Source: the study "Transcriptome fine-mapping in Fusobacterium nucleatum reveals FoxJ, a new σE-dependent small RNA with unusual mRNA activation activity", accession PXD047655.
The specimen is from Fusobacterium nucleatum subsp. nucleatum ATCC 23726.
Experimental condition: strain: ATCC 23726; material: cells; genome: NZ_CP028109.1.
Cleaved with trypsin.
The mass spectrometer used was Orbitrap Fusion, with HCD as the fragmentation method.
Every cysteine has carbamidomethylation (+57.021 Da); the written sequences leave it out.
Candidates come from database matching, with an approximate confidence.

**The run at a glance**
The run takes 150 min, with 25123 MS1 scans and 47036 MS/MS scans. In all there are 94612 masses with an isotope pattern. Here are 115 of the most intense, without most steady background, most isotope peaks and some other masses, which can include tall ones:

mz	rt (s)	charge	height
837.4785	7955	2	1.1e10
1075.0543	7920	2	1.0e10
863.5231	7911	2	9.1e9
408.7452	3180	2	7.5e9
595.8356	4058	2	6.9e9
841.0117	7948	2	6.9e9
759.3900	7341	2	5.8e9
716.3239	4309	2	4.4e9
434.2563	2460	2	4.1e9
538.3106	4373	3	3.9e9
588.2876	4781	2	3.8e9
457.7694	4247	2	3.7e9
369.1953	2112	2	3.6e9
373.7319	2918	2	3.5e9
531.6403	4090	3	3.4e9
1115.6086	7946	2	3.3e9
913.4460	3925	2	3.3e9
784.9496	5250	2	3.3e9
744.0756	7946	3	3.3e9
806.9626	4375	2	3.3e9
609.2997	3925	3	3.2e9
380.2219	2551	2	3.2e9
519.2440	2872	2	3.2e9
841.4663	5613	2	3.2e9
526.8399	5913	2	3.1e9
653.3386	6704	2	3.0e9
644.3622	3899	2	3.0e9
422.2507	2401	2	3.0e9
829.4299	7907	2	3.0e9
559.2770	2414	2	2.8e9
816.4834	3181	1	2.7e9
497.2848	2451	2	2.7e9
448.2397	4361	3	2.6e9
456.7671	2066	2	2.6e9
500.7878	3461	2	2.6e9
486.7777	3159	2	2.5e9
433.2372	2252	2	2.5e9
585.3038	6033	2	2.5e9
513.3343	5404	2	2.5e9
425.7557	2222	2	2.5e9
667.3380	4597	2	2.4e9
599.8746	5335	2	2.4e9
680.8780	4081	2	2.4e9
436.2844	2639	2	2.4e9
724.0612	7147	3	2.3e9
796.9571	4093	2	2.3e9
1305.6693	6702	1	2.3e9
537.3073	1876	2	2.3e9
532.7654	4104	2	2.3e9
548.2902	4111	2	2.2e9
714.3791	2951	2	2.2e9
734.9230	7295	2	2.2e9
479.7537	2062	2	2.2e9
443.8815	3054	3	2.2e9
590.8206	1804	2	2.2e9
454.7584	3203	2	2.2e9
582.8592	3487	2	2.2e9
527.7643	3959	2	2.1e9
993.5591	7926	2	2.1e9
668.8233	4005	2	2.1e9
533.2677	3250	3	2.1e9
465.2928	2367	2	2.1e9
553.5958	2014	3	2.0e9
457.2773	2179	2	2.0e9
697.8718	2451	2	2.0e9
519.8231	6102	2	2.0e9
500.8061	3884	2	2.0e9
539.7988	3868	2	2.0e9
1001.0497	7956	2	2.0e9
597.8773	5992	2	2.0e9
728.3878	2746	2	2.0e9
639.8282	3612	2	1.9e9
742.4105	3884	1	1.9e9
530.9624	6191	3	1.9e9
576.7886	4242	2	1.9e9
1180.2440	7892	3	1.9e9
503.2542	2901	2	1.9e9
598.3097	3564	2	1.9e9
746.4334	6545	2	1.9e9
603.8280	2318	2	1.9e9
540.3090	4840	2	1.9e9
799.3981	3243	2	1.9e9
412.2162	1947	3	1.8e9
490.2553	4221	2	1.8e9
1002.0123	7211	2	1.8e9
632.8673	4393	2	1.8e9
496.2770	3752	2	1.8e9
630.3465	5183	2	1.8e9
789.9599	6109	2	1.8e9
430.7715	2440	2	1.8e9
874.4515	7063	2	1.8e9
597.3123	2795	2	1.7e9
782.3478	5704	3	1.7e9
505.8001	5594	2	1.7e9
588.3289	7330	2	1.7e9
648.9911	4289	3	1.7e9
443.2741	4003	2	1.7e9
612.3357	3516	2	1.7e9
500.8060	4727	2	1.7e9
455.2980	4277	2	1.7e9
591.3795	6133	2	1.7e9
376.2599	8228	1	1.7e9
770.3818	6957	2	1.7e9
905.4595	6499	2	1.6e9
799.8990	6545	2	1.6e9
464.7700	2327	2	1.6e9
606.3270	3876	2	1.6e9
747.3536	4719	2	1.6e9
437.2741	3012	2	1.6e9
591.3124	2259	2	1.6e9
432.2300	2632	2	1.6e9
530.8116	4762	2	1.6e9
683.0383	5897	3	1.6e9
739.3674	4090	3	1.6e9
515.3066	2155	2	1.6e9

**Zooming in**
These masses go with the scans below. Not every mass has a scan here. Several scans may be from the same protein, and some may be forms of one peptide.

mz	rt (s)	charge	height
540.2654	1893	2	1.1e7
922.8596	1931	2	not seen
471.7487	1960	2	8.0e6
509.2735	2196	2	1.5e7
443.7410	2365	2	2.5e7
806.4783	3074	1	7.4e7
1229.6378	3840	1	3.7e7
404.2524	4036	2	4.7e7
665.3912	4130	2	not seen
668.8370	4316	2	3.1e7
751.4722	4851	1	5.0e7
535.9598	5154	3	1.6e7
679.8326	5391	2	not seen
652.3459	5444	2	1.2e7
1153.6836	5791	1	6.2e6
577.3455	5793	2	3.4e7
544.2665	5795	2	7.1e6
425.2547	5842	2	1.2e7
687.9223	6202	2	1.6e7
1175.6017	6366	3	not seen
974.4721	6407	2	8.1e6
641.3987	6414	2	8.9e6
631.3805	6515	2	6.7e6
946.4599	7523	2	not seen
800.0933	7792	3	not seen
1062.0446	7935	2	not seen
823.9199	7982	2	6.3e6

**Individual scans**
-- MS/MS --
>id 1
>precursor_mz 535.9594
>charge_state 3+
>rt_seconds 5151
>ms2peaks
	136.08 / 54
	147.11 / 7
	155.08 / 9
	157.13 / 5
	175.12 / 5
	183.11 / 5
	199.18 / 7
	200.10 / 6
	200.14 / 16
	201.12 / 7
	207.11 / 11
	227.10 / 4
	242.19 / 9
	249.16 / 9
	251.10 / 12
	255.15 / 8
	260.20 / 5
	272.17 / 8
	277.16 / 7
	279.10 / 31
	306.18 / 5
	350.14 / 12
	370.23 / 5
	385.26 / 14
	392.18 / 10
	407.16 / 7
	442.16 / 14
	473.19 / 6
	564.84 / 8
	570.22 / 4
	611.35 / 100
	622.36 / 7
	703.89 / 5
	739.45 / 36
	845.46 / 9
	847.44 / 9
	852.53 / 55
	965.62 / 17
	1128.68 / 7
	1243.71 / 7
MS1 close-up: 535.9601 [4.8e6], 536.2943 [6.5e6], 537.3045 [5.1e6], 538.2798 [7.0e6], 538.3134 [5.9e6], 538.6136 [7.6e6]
Fragment annotation: imm(Y) at 136.08, y1 at 175.12, b3 at 200.10, internal PE at 227.10, internal LK at 242.19, internal YI-CO at 249.16, internal YD-CO at 251.10, y2-NH3 at 255.15, y2 at 272.17, internal YI at 277.16, internal YD at 279.10, y5^2+ at 306.18, internal AYD at 350.14, y6^2+ at 370.23, y3 at 385.26, internal DYI at 392.18, internal GAYD at 407.16, internal YDY at 442.16, y9^2+ at 564.84, y5 at 611.35, y10^2+ at 622.36, y11^2+ at 703.89, y6 at 739.45, y7 at 852.53, y8 at 965.62, y9 at 1128.68, y10 at 1243.71
Rank 1: AGAYDYILKPELPR
Estimated probability: 0.99
From: DNA-binding transcriptional regulator NtrC (HMPREF0397_1031, D5RCU6)

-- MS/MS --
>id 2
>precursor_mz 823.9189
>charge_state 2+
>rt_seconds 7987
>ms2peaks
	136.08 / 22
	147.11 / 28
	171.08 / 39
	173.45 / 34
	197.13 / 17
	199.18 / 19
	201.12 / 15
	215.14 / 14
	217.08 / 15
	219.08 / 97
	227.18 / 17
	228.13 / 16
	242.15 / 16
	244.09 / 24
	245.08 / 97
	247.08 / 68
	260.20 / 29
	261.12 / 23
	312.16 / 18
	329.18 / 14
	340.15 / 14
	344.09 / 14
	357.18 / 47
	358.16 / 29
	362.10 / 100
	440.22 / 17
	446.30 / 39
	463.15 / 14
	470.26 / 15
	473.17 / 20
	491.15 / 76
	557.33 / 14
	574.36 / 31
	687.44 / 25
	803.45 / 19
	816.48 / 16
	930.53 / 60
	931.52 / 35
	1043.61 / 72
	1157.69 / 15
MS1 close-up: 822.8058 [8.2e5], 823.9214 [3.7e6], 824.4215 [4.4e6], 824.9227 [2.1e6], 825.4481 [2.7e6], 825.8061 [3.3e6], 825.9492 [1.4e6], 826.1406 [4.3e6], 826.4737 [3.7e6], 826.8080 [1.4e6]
Fragment annotation: y1 at 147.11, internal IL-CO at 199.18, internal DE-CO at 217.08, a2 at 219.08, internal IL at 227.18, internal LN at 228.13, internal IQ at 242.15, internal NE at 244.09, internal DE at 245.08, b2 at 247.08, y2 at 260.20, internal IQS at 329.18, internal DEI-H2O at 340.15, b3-H2O at 344.09, internal LNE at 357.18, internal DEI at 358.16, b3 at 362.10, y4 at 446.30, a4 at 463.15, internal EILN at 470.26, b4 at 491.15, y5-NH3 at 557.33, y5 at 574.36, y6 at 687.44, y7 at 816.48, y8 at 930.53, y9 at 1043.61
Rank 1: DMDEILNEIQSVLK
Estimated probability: 0.99
From: Radical SAM domain protein (HMPREF0397_1697, D5RER2)

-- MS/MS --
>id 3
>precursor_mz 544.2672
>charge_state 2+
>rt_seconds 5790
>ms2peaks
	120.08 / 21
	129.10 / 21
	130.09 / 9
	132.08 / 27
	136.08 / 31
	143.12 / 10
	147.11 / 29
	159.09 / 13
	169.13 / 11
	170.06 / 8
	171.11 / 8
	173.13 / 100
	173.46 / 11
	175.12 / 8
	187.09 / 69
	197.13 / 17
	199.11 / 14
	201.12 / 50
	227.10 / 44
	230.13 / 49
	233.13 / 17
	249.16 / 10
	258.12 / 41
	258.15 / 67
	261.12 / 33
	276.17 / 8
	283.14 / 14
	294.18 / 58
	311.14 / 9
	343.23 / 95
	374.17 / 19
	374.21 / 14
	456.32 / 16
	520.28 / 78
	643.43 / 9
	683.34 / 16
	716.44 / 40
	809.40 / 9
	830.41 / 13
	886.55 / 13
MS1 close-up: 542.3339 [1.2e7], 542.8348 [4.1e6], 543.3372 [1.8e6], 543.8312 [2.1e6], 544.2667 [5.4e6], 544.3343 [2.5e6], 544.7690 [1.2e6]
Fragment annotation: imm(F) at 120.08, y1-H2O at 129.10, y1-NH3 at 130.09, imm(Y) at 136.08, y1 at 147.11, imm(W) at 159.09, a2 at 230.13, b2 at 258.12, y2-H2O at 276.17, y2 at 294.18, internal PEF at 374.17, y4 at 520.28, y5 at 683.34, y6 at 830.41
Rank 1: AWFYPEFK
Estimated probability: 0.99
From: Ribonucleoside-diphosphate reductase (HMPREF0397_1717, D5RET2)

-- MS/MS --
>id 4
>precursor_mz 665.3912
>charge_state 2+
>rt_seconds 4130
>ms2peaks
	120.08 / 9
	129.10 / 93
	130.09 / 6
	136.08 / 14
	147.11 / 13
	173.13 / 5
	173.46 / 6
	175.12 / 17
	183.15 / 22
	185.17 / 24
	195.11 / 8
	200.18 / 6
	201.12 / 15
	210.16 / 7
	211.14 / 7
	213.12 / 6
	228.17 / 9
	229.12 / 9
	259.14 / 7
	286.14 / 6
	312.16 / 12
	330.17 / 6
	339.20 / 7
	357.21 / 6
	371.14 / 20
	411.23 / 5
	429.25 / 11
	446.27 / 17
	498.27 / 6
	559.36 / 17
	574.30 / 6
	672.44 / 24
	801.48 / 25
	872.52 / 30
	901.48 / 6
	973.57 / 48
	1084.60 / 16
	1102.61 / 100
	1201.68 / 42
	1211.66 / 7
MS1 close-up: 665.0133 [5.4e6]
Fragment annotation: y1 at 175.12, a2 at 200.18, internal VE-CO at 201.12, b2-H2O at 210.16, b2-NH3 at 211.14, b2 at 228.17, internal VE at 229.12, y2-NH3 at 259.14, internal VET-H2O at 312.16, internal VET at 330.17, b3-H2O at 339.20, b3 at 357.21, y4-NH3 at 429.25, y4 at 446.27, y5 at 559.36, y6 at 672.44, y7 at 801.48, y8 at 872.52, y9 at 973.57, y10-H2O at 1084.60, y10 at 1102.61, y11 at 1201.68
Rank 1: KVETAEILGITR
Estimated probability: 0.99
From: DNA-binding transcriptional regulator NtrC (HMPREF0397_1031, D5RCU6)

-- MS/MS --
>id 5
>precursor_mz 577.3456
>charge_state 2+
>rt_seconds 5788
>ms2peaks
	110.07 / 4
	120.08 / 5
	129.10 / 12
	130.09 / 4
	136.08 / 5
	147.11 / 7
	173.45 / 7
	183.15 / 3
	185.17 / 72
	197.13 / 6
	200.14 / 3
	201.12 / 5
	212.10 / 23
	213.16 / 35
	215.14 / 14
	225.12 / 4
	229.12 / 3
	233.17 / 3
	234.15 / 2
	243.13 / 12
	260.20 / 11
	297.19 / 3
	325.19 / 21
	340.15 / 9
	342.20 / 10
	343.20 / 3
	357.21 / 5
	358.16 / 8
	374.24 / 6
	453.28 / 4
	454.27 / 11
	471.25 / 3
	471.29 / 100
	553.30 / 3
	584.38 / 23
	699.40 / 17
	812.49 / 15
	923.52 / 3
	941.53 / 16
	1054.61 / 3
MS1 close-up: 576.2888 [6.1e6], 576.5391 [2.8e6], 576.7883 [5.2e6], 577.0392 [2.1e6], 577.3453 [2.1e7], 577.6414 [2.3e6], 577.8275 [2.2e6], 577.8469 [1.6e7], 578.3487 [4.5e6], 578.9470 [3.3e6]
Fragment annotation: y1-H2O at 129.10, y1-NH3 at 130.09, y1 at 147.11, a2 at 185.17, internal ID-CO at 201.12, internal PN at 212.10, b2 at 213.16, internal LE-CO at 215.14, internal LE-H2O at 225.12, internal ID at 229.12, internal LE at 243.13, y2 at 260.20, internal IPN at 325.19, internal EID-H2O at 340.15, b3 at 342.20, y3-NH3 at 357.21, internal EID at 358.16, y3 at 374.24, y4-H2O at 453.28, y4-NH3 at 454.27, internal LEID at 471.25, y4 at 471.29, y5 at 584.38, y6 at 699.40, y7 at 812.49, y8-H2O at 923.52, y8 at 941.53, y9 at 1054.61
Rank 1: VLEIDIPNLK
Estimated probability: 0.99
From: DNA-binding transcriptional regulator NtrC (HMPREF0397_1031, D5RCU6)

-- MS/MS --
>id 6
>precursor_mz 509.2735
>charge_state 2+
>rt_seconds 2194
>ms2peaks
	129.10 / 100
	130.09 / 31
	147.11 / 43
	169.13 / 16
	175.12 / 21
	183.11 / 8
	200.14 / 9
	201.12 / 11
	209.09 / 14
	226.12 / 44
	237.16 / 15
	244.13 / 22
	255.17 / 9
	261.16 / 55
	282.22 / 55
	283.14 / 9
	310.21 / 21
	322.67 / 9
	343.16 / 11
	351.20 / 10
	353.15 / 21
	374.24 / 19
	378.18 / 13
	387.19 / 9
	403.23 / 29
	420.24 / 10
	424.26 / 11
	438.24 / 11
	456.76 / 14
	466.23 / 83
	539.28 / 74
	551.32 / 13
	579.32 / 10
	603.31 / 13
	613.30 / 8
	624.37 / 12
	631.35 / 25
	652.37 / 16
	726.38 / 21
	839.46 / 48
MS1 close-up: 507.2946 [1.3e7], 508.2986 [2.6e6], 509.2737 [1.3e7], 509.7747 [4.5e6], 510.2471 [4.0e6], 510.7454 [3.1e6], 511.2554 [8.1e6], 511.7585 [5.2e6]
Fragment annotation: y1-H2O at 129.10, y1-NH3 at 130.09, y1 at 147.11, b2-H2O at 183.11, b2 at 201.12, y2-H2O at 244.13, y4 at 466.23, y5 at 579.32
Rank 1: SLHTLFGDK
Estimated probability: 0.75

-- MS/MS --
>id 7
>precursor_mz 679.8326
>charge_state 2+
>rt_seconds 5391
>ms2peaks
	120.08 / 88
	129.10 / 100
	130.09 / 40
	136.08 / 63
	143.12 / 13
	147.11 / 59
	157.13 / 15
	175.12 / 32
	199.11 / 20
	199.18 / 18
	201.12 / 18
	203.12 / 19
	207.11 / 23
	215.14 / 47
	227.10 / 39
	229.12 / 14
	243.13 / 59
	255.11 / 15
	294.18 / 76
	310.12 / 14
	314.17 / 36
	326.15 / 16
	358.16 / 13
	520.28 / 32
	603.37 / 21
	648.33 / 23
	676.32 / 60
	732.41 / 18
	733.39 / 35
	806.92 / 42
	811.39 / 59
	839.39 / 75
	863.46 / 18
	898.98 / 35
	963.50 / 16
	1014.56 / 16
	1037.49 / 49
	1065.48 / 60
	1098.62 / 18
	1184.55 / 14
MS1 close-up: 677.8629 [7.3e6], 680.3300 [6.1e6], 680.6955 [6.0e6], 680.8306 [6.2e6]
Against scan 3, this peptide measures about 271.13 Da heavier. Recurring here: that scan's y1, y2 and y4.
Fragment annotation: imm(F) at 120.08, y1-H2O at 129.10, y1-NH3 at 130.09, imm(Y) at 136.08, y1 at 147.11, internal PE-CO at 199.11, internal PE at 227.10, b2-NH3 at 255.11, y2 at 294.18, b3-NH3 at 326.15, y4 at 520.28, a5 at 648.33, b5 at 676.32, a6 at 811.39, b6 at 839.39, a8 at 1037.49, b8 at 1065.48
Rank 1: DRAWFYPEFK
Estimated probability: 0.90
From: Ribonucleoside-diphosphate reductase (HMPREF0397_1717, D5RET2)

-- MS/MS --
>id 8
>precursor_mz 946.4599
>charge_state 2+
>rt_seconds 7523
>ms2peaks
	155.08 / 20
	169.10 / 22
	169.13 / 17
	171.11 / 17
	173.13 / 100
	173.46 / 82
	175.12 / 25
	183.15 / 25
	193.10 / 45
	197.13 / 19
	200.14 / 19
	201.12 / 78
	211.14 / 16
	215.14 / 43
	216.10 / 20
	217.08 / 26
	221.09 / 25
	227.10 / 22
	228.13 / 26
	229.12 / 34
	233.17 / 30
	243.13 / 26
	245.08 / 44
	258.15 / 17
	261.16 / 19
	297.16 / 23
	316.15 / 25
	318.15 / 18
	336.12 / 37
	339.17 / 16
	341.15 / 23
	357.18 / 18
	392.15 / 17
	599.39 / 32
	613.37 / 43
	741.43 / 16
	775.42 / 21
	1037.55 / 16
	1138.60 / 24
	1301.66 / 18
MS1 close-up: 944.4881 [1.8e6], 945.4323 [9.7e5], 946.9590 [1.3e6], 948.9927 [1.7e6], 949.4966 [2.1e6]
Fragment annotation: no ion series assigned
Rank 1: no peptide assigned

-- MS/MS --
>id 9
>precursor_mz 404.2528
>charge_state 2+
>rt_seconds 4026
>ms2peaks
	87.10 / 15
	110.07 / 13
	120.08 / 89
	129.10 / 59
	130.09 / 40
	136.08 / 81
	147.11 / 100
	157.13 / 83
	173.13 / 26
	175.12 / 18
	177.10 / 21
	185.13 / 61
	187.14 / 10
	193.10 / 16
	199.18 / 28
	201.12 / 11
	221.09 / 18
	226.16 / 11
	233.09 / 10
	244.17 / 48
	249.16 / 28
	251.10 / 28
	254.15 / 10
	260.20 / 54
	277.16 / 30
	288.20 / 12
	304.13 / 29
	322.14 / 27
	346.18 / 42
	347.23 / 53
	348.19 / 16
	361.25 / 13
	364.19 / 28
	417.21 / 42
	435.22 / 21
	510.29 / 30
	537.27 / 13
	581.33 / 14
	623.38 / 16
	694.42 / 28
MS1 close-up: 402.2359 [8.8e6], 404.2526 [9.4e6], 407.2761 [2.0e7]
Fragment annotation: y1-H2O at 129.10, y1-NH3 at 130.09, imm(Y) at 136.08, y1 at 147.11, a2 at 157.13, internal SI-CO at 173.13, b2 at 185.13, internal SI at 201.12, internal YS-H2O at 233.09, internal LY-CO at 249.16, internal YS at 251.10, y2 at 260.20, internal LY at 277.16, internal LYS-H2O at 346.18, y3 at 347.23, internal ALY at 348.19, internal LYS at 364.19, internal ALYS at 435.22, y4 at 510.29, y5 at 623.38, y6 at 694.42
Rank 1: IALYSIK
Estimated probability: 0.95
From: Ribonucleoside-diphosphate reductase (HMPREF0397_1717, D5RET2)

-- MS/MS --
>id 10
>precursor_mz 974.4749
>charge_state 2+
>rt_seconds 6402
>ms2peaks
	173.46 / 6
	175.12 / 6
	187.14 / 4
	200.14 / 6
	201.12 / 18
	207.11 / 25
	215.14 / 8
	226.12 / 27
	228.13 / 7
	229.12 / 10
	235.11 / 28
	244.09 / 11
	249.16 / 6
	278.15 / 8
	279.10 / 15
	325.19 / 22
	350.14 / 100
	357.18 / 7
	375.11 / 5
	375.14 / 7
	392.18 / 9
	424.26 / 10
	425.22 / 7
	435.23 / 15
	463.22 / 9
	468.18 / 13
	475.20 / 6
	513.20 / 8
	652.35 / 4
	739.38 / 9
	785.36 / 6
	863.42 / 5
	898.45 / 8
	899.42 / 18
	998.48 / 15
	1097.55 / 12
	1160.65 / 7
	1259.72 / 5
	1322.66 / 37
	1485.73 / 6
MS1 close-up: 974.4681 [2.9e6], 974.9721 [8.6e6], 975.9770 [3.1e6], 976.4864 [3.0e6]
Fragment annotation: internal QV-CO at 200.14, internal DI-CO at 201.12, a2 at 207.11, internal PQ at 226.12, internal QV at 228.13, internal DI at 229.12, b2 at 235.11, y2 at 278.15, internal YD at 279.10, internal PQV at 325.19, b3 at 350.14, internal YDI at 392.18, internal PQVV at 424.26, y3 at 425.22, a4 at 435.23, b4 at 463.22, internal CSNL at 475.20, y5 at 652.35, y6 at 739.38, y7 at 899.42, y8 at 998.48, y9 at 1097.55, y11 at 1322.66, y12 at 1485.73
Rank 1: AYDIYPQVVCSNLFMK
Estimated probability: 0.99
From: Ribonucleoside-diphosphate reductase (HMPREF0397_1717, D5RET2)

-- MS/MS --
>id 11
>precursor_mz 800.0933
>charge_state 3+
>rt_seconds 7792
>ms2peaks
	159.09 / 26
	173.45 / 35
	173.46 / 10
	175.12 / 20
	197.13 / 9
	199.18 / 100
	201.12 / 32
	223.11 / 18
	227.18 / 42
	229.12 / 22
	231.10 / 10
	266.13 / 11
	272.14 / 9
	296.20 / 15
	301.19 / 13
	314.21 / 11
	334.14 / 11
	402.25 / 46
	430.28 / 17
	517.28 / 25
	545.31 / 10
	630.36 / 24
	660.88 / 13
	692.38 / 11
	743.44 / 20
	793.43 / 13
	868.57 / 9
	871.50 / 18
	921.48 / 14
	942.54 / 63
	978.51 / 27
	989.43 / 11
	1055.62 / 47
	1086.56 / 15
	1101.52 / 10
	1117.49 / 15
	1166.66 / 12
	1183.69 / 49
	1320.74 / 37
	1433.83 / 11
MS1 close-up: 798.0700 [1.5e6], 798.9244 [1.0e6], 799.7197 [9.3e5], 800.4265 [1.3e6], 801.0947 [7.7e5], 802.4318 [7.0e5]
Fragment annotation: y1 at 175.12, a2 at 199.18, internal LS at 201.12, b2 at 227.18, internal ID at 229.12, internal TE at 231.10, internal HQ at 266.13, y2-NH3 at 272.14, b3-H2O at 296.20, b3 at 314.21, y3 at 402.25, y4 at 517.28, y5 at 630.36, y11^2+ at 660.88, y6 at 743.44, y7 at 871.50, y8 at 942.54, y9 at 1055.62, y18^2+ at 1086.56, y10-NH3 at 1166.66, y10 at 1183.69, y11 at 1320.74, y12 at 1433.83
Rank 1: LLSYTEEELHQIAQLIDINR
Estimated probability: 0.99
From: Ribonucleoside-diphosphate reductase (HMPREF0397_1717, D5RET2)

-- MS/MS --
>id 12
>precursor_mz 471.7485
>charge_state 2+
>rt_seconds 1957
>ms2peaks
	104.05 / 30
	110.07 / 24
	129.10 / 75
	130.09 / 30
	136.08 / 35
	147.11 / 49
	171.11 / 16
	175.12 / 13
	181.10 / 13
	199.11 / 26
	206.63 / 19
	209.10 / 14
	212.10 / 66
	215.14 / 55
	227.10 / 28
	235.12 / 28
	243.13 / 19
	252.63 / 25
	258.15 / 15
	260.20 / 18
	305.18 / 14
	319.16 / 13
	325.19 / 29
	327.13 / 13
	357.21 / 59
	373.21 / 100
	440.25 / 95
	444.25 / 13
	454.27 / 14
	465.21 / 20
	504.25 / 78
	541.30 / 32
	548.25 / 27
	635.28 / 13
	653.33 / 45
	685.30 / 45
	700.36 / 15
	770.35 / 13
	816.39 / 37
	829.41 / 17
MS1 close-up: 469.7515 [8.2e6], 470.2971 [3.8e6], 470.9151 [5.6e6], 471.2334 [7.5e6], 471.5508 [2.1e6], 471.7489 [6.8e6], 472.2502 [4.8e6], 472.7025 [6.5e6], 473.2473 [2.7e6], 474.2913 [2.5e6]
Fragment annotation: y1-H2O at 129.10, y1-NH3 at 130.09, y1 at 147.11, a2 at 215.14, b2 at 243.13, y2 at 260.20, internal PNI at 325.19, internal NDP at 327.13, y3-NH3 at 357.21, y4-NH3 at 454.27, y6 at 700.36, y7 at 829.41
Rank 1: IENDPNIK
Estimated probability: 0.75
From: Ribonucleoside-diphosphate reductase (HMPREF0397_1717, D5RET2), if the peptide is right
Apparently also in the isolation window: KEVM[+15.9949]PAPTPAPEK (3+, m/z 470.92): b2 at 258.15, y3 at 373.21, y4 at 444.25, b4 at 504.25, y5 at 541.30

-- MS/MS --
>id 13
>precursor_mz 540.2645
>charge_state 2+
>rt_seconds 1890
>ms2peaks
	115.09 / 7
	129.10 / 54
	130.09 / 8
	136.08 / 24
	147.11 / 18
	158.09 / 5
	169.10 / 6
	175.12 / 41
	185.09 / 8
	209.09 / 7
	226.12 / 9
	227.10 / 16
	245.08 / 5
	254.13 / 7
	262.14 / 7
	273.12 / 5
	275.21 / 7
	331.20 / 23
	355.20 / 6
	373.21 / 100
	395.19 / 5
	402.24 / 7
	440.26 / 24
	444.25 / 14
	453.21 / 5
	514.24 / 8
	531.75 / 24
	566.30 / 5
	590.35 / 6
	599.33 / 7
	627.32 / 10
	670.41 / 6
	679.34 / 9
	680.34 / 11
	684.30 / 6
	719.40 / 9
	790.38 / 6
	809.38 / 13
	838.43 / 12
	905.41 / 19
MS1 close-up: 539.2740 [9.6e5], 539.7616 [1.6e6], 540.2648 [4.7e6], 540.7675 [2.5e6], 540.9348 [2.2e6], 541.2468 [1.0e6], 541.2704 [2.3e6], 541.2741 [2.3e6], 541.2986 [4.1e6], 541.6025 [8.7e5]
Fragment annotation: imm(Y) at 136.08, y1-NH3 at 158.09, y1 at 175.12, b2-NH3 at 254.13, y2-NH3 at 273.12, y3 at 453.21, b4 at 514.24, precursor-NH3^2+ at 531.75, y4 at 566.30, a5 at 599.33, b5 at 627.32, y5 at 680.34, b6 at 790.38, y6 at 809.38, b7 at 905.41
Rank 1: NRENLYDR
Estimated probability: 0.99
From: tRNA dimethylallyltransferase (miaA, Q8R5Z6)

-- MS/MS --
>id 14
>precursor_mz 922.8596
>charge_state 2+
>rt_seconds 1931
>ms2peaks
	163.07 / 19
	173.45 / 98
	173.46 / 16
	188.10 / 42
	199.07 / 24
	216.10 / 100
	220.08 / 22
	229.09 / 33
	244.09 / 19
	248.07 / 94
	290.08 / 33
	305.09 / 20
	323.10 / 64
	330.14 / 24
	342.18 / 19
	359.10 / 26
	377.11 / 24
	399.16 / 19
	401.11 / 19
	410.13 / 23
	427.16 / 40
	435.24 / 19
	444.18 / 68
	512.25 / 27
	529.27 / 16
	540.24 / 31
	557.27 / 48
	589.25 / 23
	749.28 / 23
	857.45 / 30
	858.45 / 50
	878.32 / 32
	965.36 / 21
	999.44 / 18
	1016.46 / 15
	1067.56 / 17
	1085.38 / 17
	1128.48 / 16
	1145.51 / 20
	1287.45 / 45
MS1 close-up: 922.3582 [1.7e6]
Fragment annotation: y2 at 163.07, a2 at 188.10, b2-NH3 at 199.07, b2 at 216.10, internal SC-CO at 220.08, internal NN at 229.09, internal SC at 248.07, internal EC at 290.08, y3-H2O at 305.09, y3 at 323.10, b3 at 330.14, internal NNI at 342.18, internal CES-H2O at 359.10, internal CES at 377.11, y4 at 410.13, b4-NH3 at 427.16, b4 at 444.18, a5 at 529.27, b5-NH3 at 540.24, b5 at 557.27, y13-NH3^2+ at 749.28, b9-NH3 at 999.44, b9 at 1016.46, y9 at 1085.38, b10-NH3 at 1128.48, b10 at 1145.51, y11 at 1287.45
Rank 1: NTNNISDKEECESCSG with an M+1 precursor
Estimated probability: 0.99
From: Ribonucleoside-diphosphate reductase (HMPREF0397_1717, D5RET2)

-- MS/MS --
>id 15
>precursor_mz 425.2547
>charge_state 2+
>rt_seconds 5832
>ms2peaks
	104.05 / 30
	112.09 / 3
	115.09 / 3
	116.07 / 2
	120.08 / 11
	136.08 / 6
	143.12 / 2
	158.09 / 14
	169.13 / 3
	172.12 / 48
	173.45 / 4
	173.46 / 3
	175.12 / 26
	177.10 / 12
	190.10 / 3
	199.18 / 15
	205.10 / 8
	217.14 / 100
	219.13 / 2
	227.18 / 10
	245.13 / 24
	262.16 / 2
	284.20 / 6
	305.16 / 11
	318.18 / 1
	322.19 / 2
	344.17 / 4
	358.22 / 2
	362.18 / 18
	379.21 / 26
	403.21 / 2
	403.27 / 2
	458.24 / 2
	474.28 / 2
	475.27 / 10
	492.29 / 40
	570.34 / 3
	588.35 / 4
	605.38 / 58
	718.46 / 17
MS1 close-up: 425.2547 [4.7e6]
Fragment annotation: imm(M) at 104.05, imm(R-NH3) at 112.09, imm(F) at 120.08, y1-NH3 at 158.09, y1 at 175.12, internal GF-CO at 177.10, internal LL-CO at 199.18, internal GF at 205.10, a2 at 217.14, internal LL at 227.18, b2 at 245.13, internal LLG at 284.20, y2-NH3 at 305.16, internal LGF at 318.18, y2 at 322.19, b3 at 358.22, y3-NH3 at 362.18, y3 at 379.21, y4-H2O at 474.28, y4-NH3 at 475.27, y4 at 492.29, y5-NH3 at 588.35, y5 at 605.38, y6 at 718.46
Rank 1: MLLLGFR
Estimated probability: 0.99
From: DNA-binding transcriptional regulator NtrC (HMPREF0397_1031, D5RCU6)

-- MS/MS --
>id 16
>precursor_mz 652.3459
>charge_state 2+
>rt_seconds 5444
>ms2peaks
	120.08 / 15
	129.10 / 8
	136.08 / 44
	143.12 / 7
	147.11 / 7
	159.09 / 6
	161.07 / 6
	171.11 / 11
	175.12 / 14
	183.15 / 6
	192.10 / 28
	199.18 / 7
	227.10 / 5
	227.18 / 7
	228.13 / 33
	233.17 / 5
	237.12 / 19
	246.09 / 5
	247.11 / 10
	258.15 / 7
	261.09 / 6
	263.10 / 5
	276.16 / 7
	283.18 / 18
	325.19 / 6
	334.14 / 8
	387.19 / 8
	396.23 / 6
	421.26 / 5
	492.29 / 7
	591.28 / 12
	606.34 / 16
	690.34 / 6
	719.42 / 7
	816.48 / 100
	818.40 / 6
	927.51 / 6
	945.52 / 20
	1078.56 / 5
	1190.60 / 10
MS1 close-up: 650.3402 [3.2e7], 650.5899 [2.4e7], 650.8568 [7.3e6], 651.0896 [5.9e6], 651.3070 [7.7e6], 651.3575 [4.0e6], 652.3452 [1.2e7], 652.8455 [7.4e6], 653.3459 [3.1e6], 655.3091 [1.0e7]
Fragment annotation: imm(F) at 120.08, a2 at 143.12, b2 at 171.11, y1 at 175.12, internal EP at 227.10, b3 at 228.13, internal GGM at 246.09, internal ME at 261.09, internal PIN at 325.19, internal PINA at 396.23, y3 at 421.26, y4 at 492.29, y5 at 606.34, y6 at 719.42, y7 at 816.48, y8-H2O at 927.51, y8 at 945.52, y11 at 1190.60
Rank 1: LGGMEPINAFVR
Estimated probability: 0.99
From: DNA-binding transcriptional regulator NtrC (HMPREF0397_1031, D5RCU6)

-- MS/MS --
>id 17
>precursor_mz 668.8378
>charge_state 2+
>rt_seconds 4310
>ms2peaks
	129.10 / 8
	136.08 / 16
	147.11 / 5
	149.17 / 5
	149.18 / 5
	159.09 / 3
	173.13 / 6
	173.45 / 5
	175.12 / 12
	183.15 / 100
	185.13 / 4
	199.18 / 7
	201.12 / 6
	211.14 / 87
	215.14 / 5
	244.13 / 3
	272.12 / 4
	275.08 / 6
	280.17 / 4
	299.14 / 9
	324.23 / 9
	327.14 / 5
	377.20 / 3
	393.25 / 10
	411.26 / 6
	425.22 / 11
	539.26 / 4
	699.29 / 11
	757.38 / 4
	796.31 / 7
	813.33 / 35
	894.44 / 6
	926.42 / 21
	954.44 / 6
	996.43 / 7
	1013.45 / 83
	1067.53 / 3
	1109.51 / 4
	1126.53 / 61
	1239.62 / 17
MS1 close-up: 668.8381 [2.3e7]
Fragment annotation: imm(Y) at 136.08, internal IS-CO at 173.13, y1 at 175.12, a2 at 183.15, internal IS at 201.12, b2 at 211.14, internal NC at 275.08, b3 at 324.23, b4-H2O at 393.25, b4 at 411.26, y3 at 425.22, y4 at 539.26, y5 at 699.29, y6-NH3 at 796.31, y6 at 813.33, y7 at 926.42, y8-NH3 at 996.43, y8 at 1013.45, y9-NH3 at 1109.51, y9 at 1126.53, y10 at 1239.62
Rank 1: PLISINCNSYR
Estimated probability: 0.99
From: DNA-binding transcriptional regulator NtrC (HMPREF0397_1031, D5RCU6)

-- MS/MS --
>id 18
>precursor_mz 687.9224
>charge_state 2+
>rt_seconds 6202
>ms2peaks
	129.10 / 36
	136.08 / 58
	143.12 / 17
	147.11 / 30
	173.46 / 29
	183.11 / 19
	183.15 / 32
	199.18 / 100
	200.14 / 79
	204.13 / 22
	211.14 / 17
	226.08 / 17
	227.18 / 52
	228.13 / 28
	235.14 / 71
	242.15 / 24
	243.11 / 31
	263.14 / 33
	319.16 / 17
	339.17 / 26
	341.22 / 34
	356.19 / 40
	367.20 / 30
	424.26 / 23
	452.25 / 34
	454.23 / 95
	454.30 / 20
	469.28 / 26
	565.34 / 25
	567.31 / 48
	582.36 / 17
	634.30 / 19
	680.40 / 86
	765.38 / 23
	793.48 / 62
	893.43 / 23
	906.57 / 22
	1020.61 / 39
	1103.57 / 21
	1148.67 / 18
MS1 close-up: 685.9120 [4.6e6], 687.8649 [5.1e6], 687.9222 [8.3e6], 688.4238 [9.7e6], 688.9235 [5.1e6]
Fragment annotation: y1-H2O at 129.10, imm(Y) at 136.08, y1 at 147.11, a2 at 199.18, internal NL-CO at 200.14, b2 at 227.18, internal NL at 228.13, internal LQ at 242.15, internal QN at 243.11, internal NLI at 341.22, internal LQN at 356.19, y3 at 367.20, b4-NH3 at 452.25, y4 at 454.23, internal NLIL at 454.30, b4 at 469.28, b5-NH3 at 565.34, y5 at 567.31, b5 at 582.36, y6 at 680.40, y7 at 793.48, y8 at 906.57, y9 at 1020.61, y10 at 1148.67
Rank 1: ILQNLILISGYK
Estimated probability: 0.99
From: ATPase (HMPREF0397_0934, D5RCJ9)

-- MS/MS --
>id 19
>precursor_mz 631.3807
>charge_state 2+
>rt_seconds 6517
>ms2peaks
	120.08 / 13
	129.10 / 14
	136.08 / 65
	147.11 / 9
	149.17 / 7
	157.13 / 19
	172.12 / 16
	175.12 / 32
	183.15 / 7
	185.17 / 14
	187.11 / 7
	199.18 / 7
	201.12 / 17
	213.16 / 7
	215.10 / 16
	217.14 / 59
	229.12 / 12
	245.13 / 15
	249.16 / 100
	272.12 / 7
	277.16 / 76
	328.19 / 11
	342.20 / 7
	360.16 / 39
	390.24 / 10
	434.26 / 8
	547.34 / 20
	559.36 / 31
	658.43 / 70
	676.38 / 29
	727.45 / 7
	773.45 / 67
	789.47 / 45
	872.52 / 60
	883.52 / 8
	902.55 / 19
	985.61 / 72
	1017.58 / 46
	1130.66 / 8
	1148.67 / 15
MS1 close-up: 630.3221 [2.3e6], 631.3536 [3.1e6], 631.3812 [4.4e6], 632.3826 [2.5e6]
Fragment annotation: imm(Y) at 136.08, y1 at 175.12, internal LV-CO at 185.17, internal VD-CO at 187.11, internal LV at 213.16, internal VD at 215.10, a2 at 249.16, internal DVG at 272.12, b2 at 277.16, internal LVD at 328.19, b3 at 390.24, y5 at 559.36, y6 at 658.43, y7 at 773.45, y8 at 872.52, y9 at 985.61, y10-H2O at 1130.66, y10 at 1148.67
Rank 1: IYLVDVGLLTR
Estimated probability: 0.99
From: ATPase (HMPREF0397_0934, D5RCJ9)
Apparently also in the isolation window: MLDILEIMKR (2+, m/z 631.35): b2 at 245.13, b3 at 360.16, y3 at 434.26, y4 at 547.34, y5 at 676.38, y6 at 789.47, y7 at 902.55, y8 at 1017.58

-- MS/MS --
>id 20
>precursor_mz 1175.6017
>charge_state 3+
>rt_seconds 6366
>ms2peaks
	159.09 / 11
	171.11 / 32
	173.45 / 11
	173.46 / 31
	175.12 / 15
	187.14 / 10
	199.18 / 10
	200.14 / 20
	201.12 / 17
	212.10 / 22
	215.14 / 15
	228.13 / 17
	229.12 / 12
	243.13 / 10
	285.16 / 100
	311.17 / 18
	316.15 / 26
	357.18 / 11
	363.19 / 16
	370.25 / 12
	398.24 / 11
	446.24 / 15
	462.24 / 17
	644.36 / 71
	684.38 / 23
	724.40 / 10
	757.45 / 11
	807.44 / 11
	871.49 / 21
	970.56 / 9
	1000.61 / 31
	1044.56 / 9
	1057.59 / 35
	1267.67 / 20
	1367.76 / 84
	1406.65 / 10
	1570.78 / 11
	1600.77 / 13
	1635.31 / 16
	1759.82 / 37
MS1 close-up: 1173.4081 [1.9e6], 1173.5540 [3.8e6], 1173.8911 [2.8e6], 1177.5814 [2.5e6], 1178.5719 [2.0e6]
Fragment annotation: no ion series assigned
Rank 1: none found

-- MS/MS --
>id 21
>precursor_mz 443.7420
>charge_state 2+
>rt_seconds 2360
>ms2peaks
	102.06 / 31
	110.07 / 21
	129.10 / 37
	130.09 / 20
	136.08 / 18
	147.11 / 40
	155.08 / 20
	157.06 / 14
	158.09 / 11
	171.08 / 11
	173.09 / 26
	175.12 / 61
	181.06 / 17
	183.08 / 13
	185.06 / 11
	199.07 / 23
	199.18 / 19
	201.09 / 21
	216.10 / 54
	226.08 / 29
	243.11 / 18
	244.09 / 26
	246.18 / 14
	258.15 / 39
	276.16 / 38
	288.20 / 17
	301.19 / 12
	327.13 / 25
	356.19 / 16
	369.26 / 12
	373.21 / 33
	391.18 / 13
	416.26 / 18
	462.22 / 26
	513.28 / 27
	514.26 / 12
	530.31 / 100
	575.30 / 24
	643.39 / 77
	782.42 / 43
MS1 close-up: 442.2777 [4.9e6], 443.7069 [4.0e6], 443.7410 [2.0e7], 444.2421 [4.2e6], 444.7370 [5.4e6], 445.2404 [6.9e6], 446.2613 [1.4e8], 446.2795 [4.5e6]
Fragment annotation: imm(E) at 102.06, y1-NH3 at 158.09, y1 at 175.12, a2 at 216.10, b2-H2O at 226.08, b2 at 244.09, y2 at 288.20, internal INQ at 356.19, y3 at 416.26, y4-NH3 at 513.28, y4 at 530.31, y5 at 643.39
Rank 1: NEINQLR
Estimated probability: 0.99
From: DNA-binding transcriptional regulator NtrC (HMPREF0397_1031, D5RCU6)

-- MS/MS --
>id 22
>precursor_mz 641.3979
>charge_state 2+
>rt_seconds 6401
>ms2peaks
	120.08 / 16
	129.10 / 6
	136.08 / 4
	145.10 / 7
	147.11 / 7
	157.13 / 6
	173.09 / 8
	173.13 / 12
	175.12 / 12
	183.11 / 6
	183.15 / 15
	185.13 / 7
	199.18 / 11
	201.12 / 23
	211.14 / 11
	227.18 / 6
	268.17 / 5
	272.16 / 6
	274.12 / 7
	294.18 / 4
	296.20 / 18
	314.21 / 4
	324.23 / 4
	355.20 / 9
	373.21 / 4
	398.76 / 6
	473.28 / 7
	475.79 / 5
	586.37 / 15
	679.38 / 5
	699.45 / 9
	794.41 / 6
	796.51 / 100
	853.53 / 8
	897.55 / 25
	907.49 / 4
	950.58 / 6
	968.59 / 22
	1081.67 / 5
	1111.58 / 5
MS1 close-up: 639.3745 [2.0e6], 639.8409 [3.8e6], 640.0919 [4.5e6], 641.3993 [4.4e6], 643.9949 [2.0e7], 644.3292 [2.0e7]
Fragment annotation: internal LA-CO at 157.13, a2 at 173.13, y1 at 175.12, b2-H2O at 183.11, internal PI-CO at 183.15, internal LA at 185.13, internal IL-CO at 199.18, b2 at 201.12, internal PI at 211.14, internal IL at 227.18, internal SLA at 272.16, b3-H2O at 296.20, b3 at 314.21, internal PIL at 324.23, internal SLAT at 373.21, y7^2+ at 398.76, y4 at 473.28, y9-H2O^2+ at 475.79, y5 at 586.37, y6 at 699.45, y7 at 796.51, y8 at 897.55, y9-H2O at 950.58, y9 at 968.59, y10 at 1081.67
Rank 1: LSLATPILANLR
Estimated probability: 0.99
From: Ribonucleoside-diphosphate reductase (HMPREF0397_1717, D5RET2)
Apparently also in the isolation window: TAGFLDVYIER (2+, m/z 642.33): b2 at 173.09, y5 at 679.38, y6 at 794.41, y7 at 907.49, y9 at 1111.58

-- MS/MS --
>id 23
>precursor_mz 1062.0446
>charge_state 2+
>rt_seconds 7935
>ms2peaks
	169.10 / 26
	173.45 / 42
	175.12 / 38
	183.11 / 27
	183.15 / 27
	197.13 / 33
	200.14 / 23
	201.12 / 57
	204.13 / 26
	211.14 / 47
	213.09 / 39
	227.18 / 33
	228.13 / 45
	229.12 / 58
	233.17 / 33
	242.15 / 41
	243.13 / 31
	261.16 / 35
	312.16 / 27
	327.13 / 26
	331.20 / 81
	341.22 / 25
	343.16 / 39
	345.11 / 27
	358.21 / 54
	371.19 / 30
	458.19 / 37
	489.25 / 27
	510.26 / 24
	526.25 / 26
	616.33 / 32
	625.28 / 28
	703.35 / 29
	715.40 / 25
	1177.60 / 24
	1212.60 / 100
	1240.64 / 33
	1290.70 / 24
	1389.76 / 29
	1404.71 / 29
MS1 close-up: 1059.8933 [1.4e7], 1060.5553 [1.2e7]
Fragment annotation: a2 at 201.12, b2 at 229.12, internal LLN at 341.22, b3 at 343.16, internal DND at 345.11, internal PLF at 358.21, b4 at 458.19, internal PLFM at 489.25, y4 at 510.26, y5 at 625.28, internal PLFMVD at 703.35, y10 at 1212.60
Rank 1: LDNDLLNIPLFMVDYAEK
Estimated probability: 0.90
From: ATPase (HMPREF0397_0934, D5RCJ9)
Apparently also in the isolation window: ENTYNIVLDYLAVGLDPSK (2+, m/z 1062.55): y3 at 331.20, y6 at 616.33, y7 at 715.40, y11 at 1177.60, y12 at 1290.70, y13 at 1389.76

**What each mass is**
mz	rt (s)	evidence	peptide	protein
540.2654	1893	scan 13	NRENLYDR	miaA
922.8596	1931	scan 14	NTNNISDKEECESCSG with an M+1 precursor	Ribonucleoside-diphosphate reductase (D5RET2)
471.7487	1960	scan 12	IENDPNIK (uncertain)	Ribonucleoside-diphosphate reductase (D5RET2), if the peptide is right
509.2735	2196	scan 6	SLHTLFGDK (uncertain)	-
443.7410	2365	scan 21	NEINQLR	DNA-binding transcriptional regulator NtrC (D5RCU6)
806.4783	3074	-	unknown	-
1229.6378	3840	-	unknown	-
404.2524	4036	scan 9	IALYSIK	Ribonucleoside-diphosphate reductase (D5RET2)
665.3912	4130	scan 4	KVETAEILGITR	DNA-binding transcriptional regulator NtrC (D5RCU6)
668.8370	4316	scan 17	PLISINCNSYR	DNA-binding transcriptional regulator NtrC (D5RCU6)
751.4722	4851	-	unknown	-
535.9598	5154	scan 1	AGAYDYILKPELPR	DNA-binding transcriptional regulator NtrC (D5RCU6)
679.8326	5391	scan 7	DRAWFYPEFK	Ribonucleoside-diphosphate reductase (D5RET2)
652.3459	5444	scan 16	LGGMEPINAFVR	DNA-binding transcriptional regulator NtrC (D5RCU6)
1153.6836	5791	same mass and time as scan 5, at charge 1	VLEIDIPNLK	DNA-binding transcriptional regulator NtrC (D5RCU6)
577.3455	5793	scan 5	VLEIDIPNLK	DNA-binding transcriptional regulator NtrC (D5RCU6)
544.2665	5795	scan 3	AWFYPEFK	Ribonucleoside-diphosphate reductase (D5RET2)
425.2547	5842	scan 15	MLLLGFR	DNA-binding transcriptional regulator NtrC (D5RCU6)
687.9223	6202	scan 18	ILQNLILISGYK	ATPase (D5RCJ9)
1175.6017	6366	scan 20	unknown	-
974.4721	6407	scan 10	AYDIYPQVVCSNLFMK	Ribonucleoside-diphosphate reductase (D5RET2)
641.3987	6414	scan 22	LSLATPILANLR	Ribonucleoside-diphosphate reductase (D5RET2)
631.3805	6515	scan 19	IYLVDVGLLTR	ATPase (D5RCJ9)
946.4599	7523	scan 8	unknown	-
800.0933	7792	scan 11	LLSYTEEELHQIAQLIDINR	Ribonucleoside-diphosphate reductase (D5RET2)
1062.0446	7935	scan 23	LDNDLLNIPLFMVDYAEK	ATPase (D5RCJ9)
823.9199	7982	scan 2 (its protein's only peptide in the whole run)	DMDEILNEIQSVLK	Radical SAM domain protein (D5RER2) (rests on one peptide)

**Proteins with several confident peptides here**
- Scans 1, 4, 5, 15, 16, 17 and 21: 7 peptides of DNA-binding transcriptional regulator NtrC (HMPREF0397_1031, D5RCU6). These scans cover residues 1-7, 91-104, 185-195, 258-269, 297-306, 402-408 and 440-451 of its 464 residues.
- Scans 3, 7, 9, 10, 11, 14 and 22: 7 peptides of Ribonucleoside-diphosphate reductase (HMPREF0397_1717, D5RET2). These scans cover residues 121-140, 205-216, 330-345, 557-563, 668-677 and 740-755 of its 755 residues. Scan 12 may belong here too.
- Scans 18, 19 and 23: 3 peptides of ATPase (HMPREF0397_0934, D5RCJ9). These scans cover residues 92-103, 328-338 and 438-455 of its 470 residues.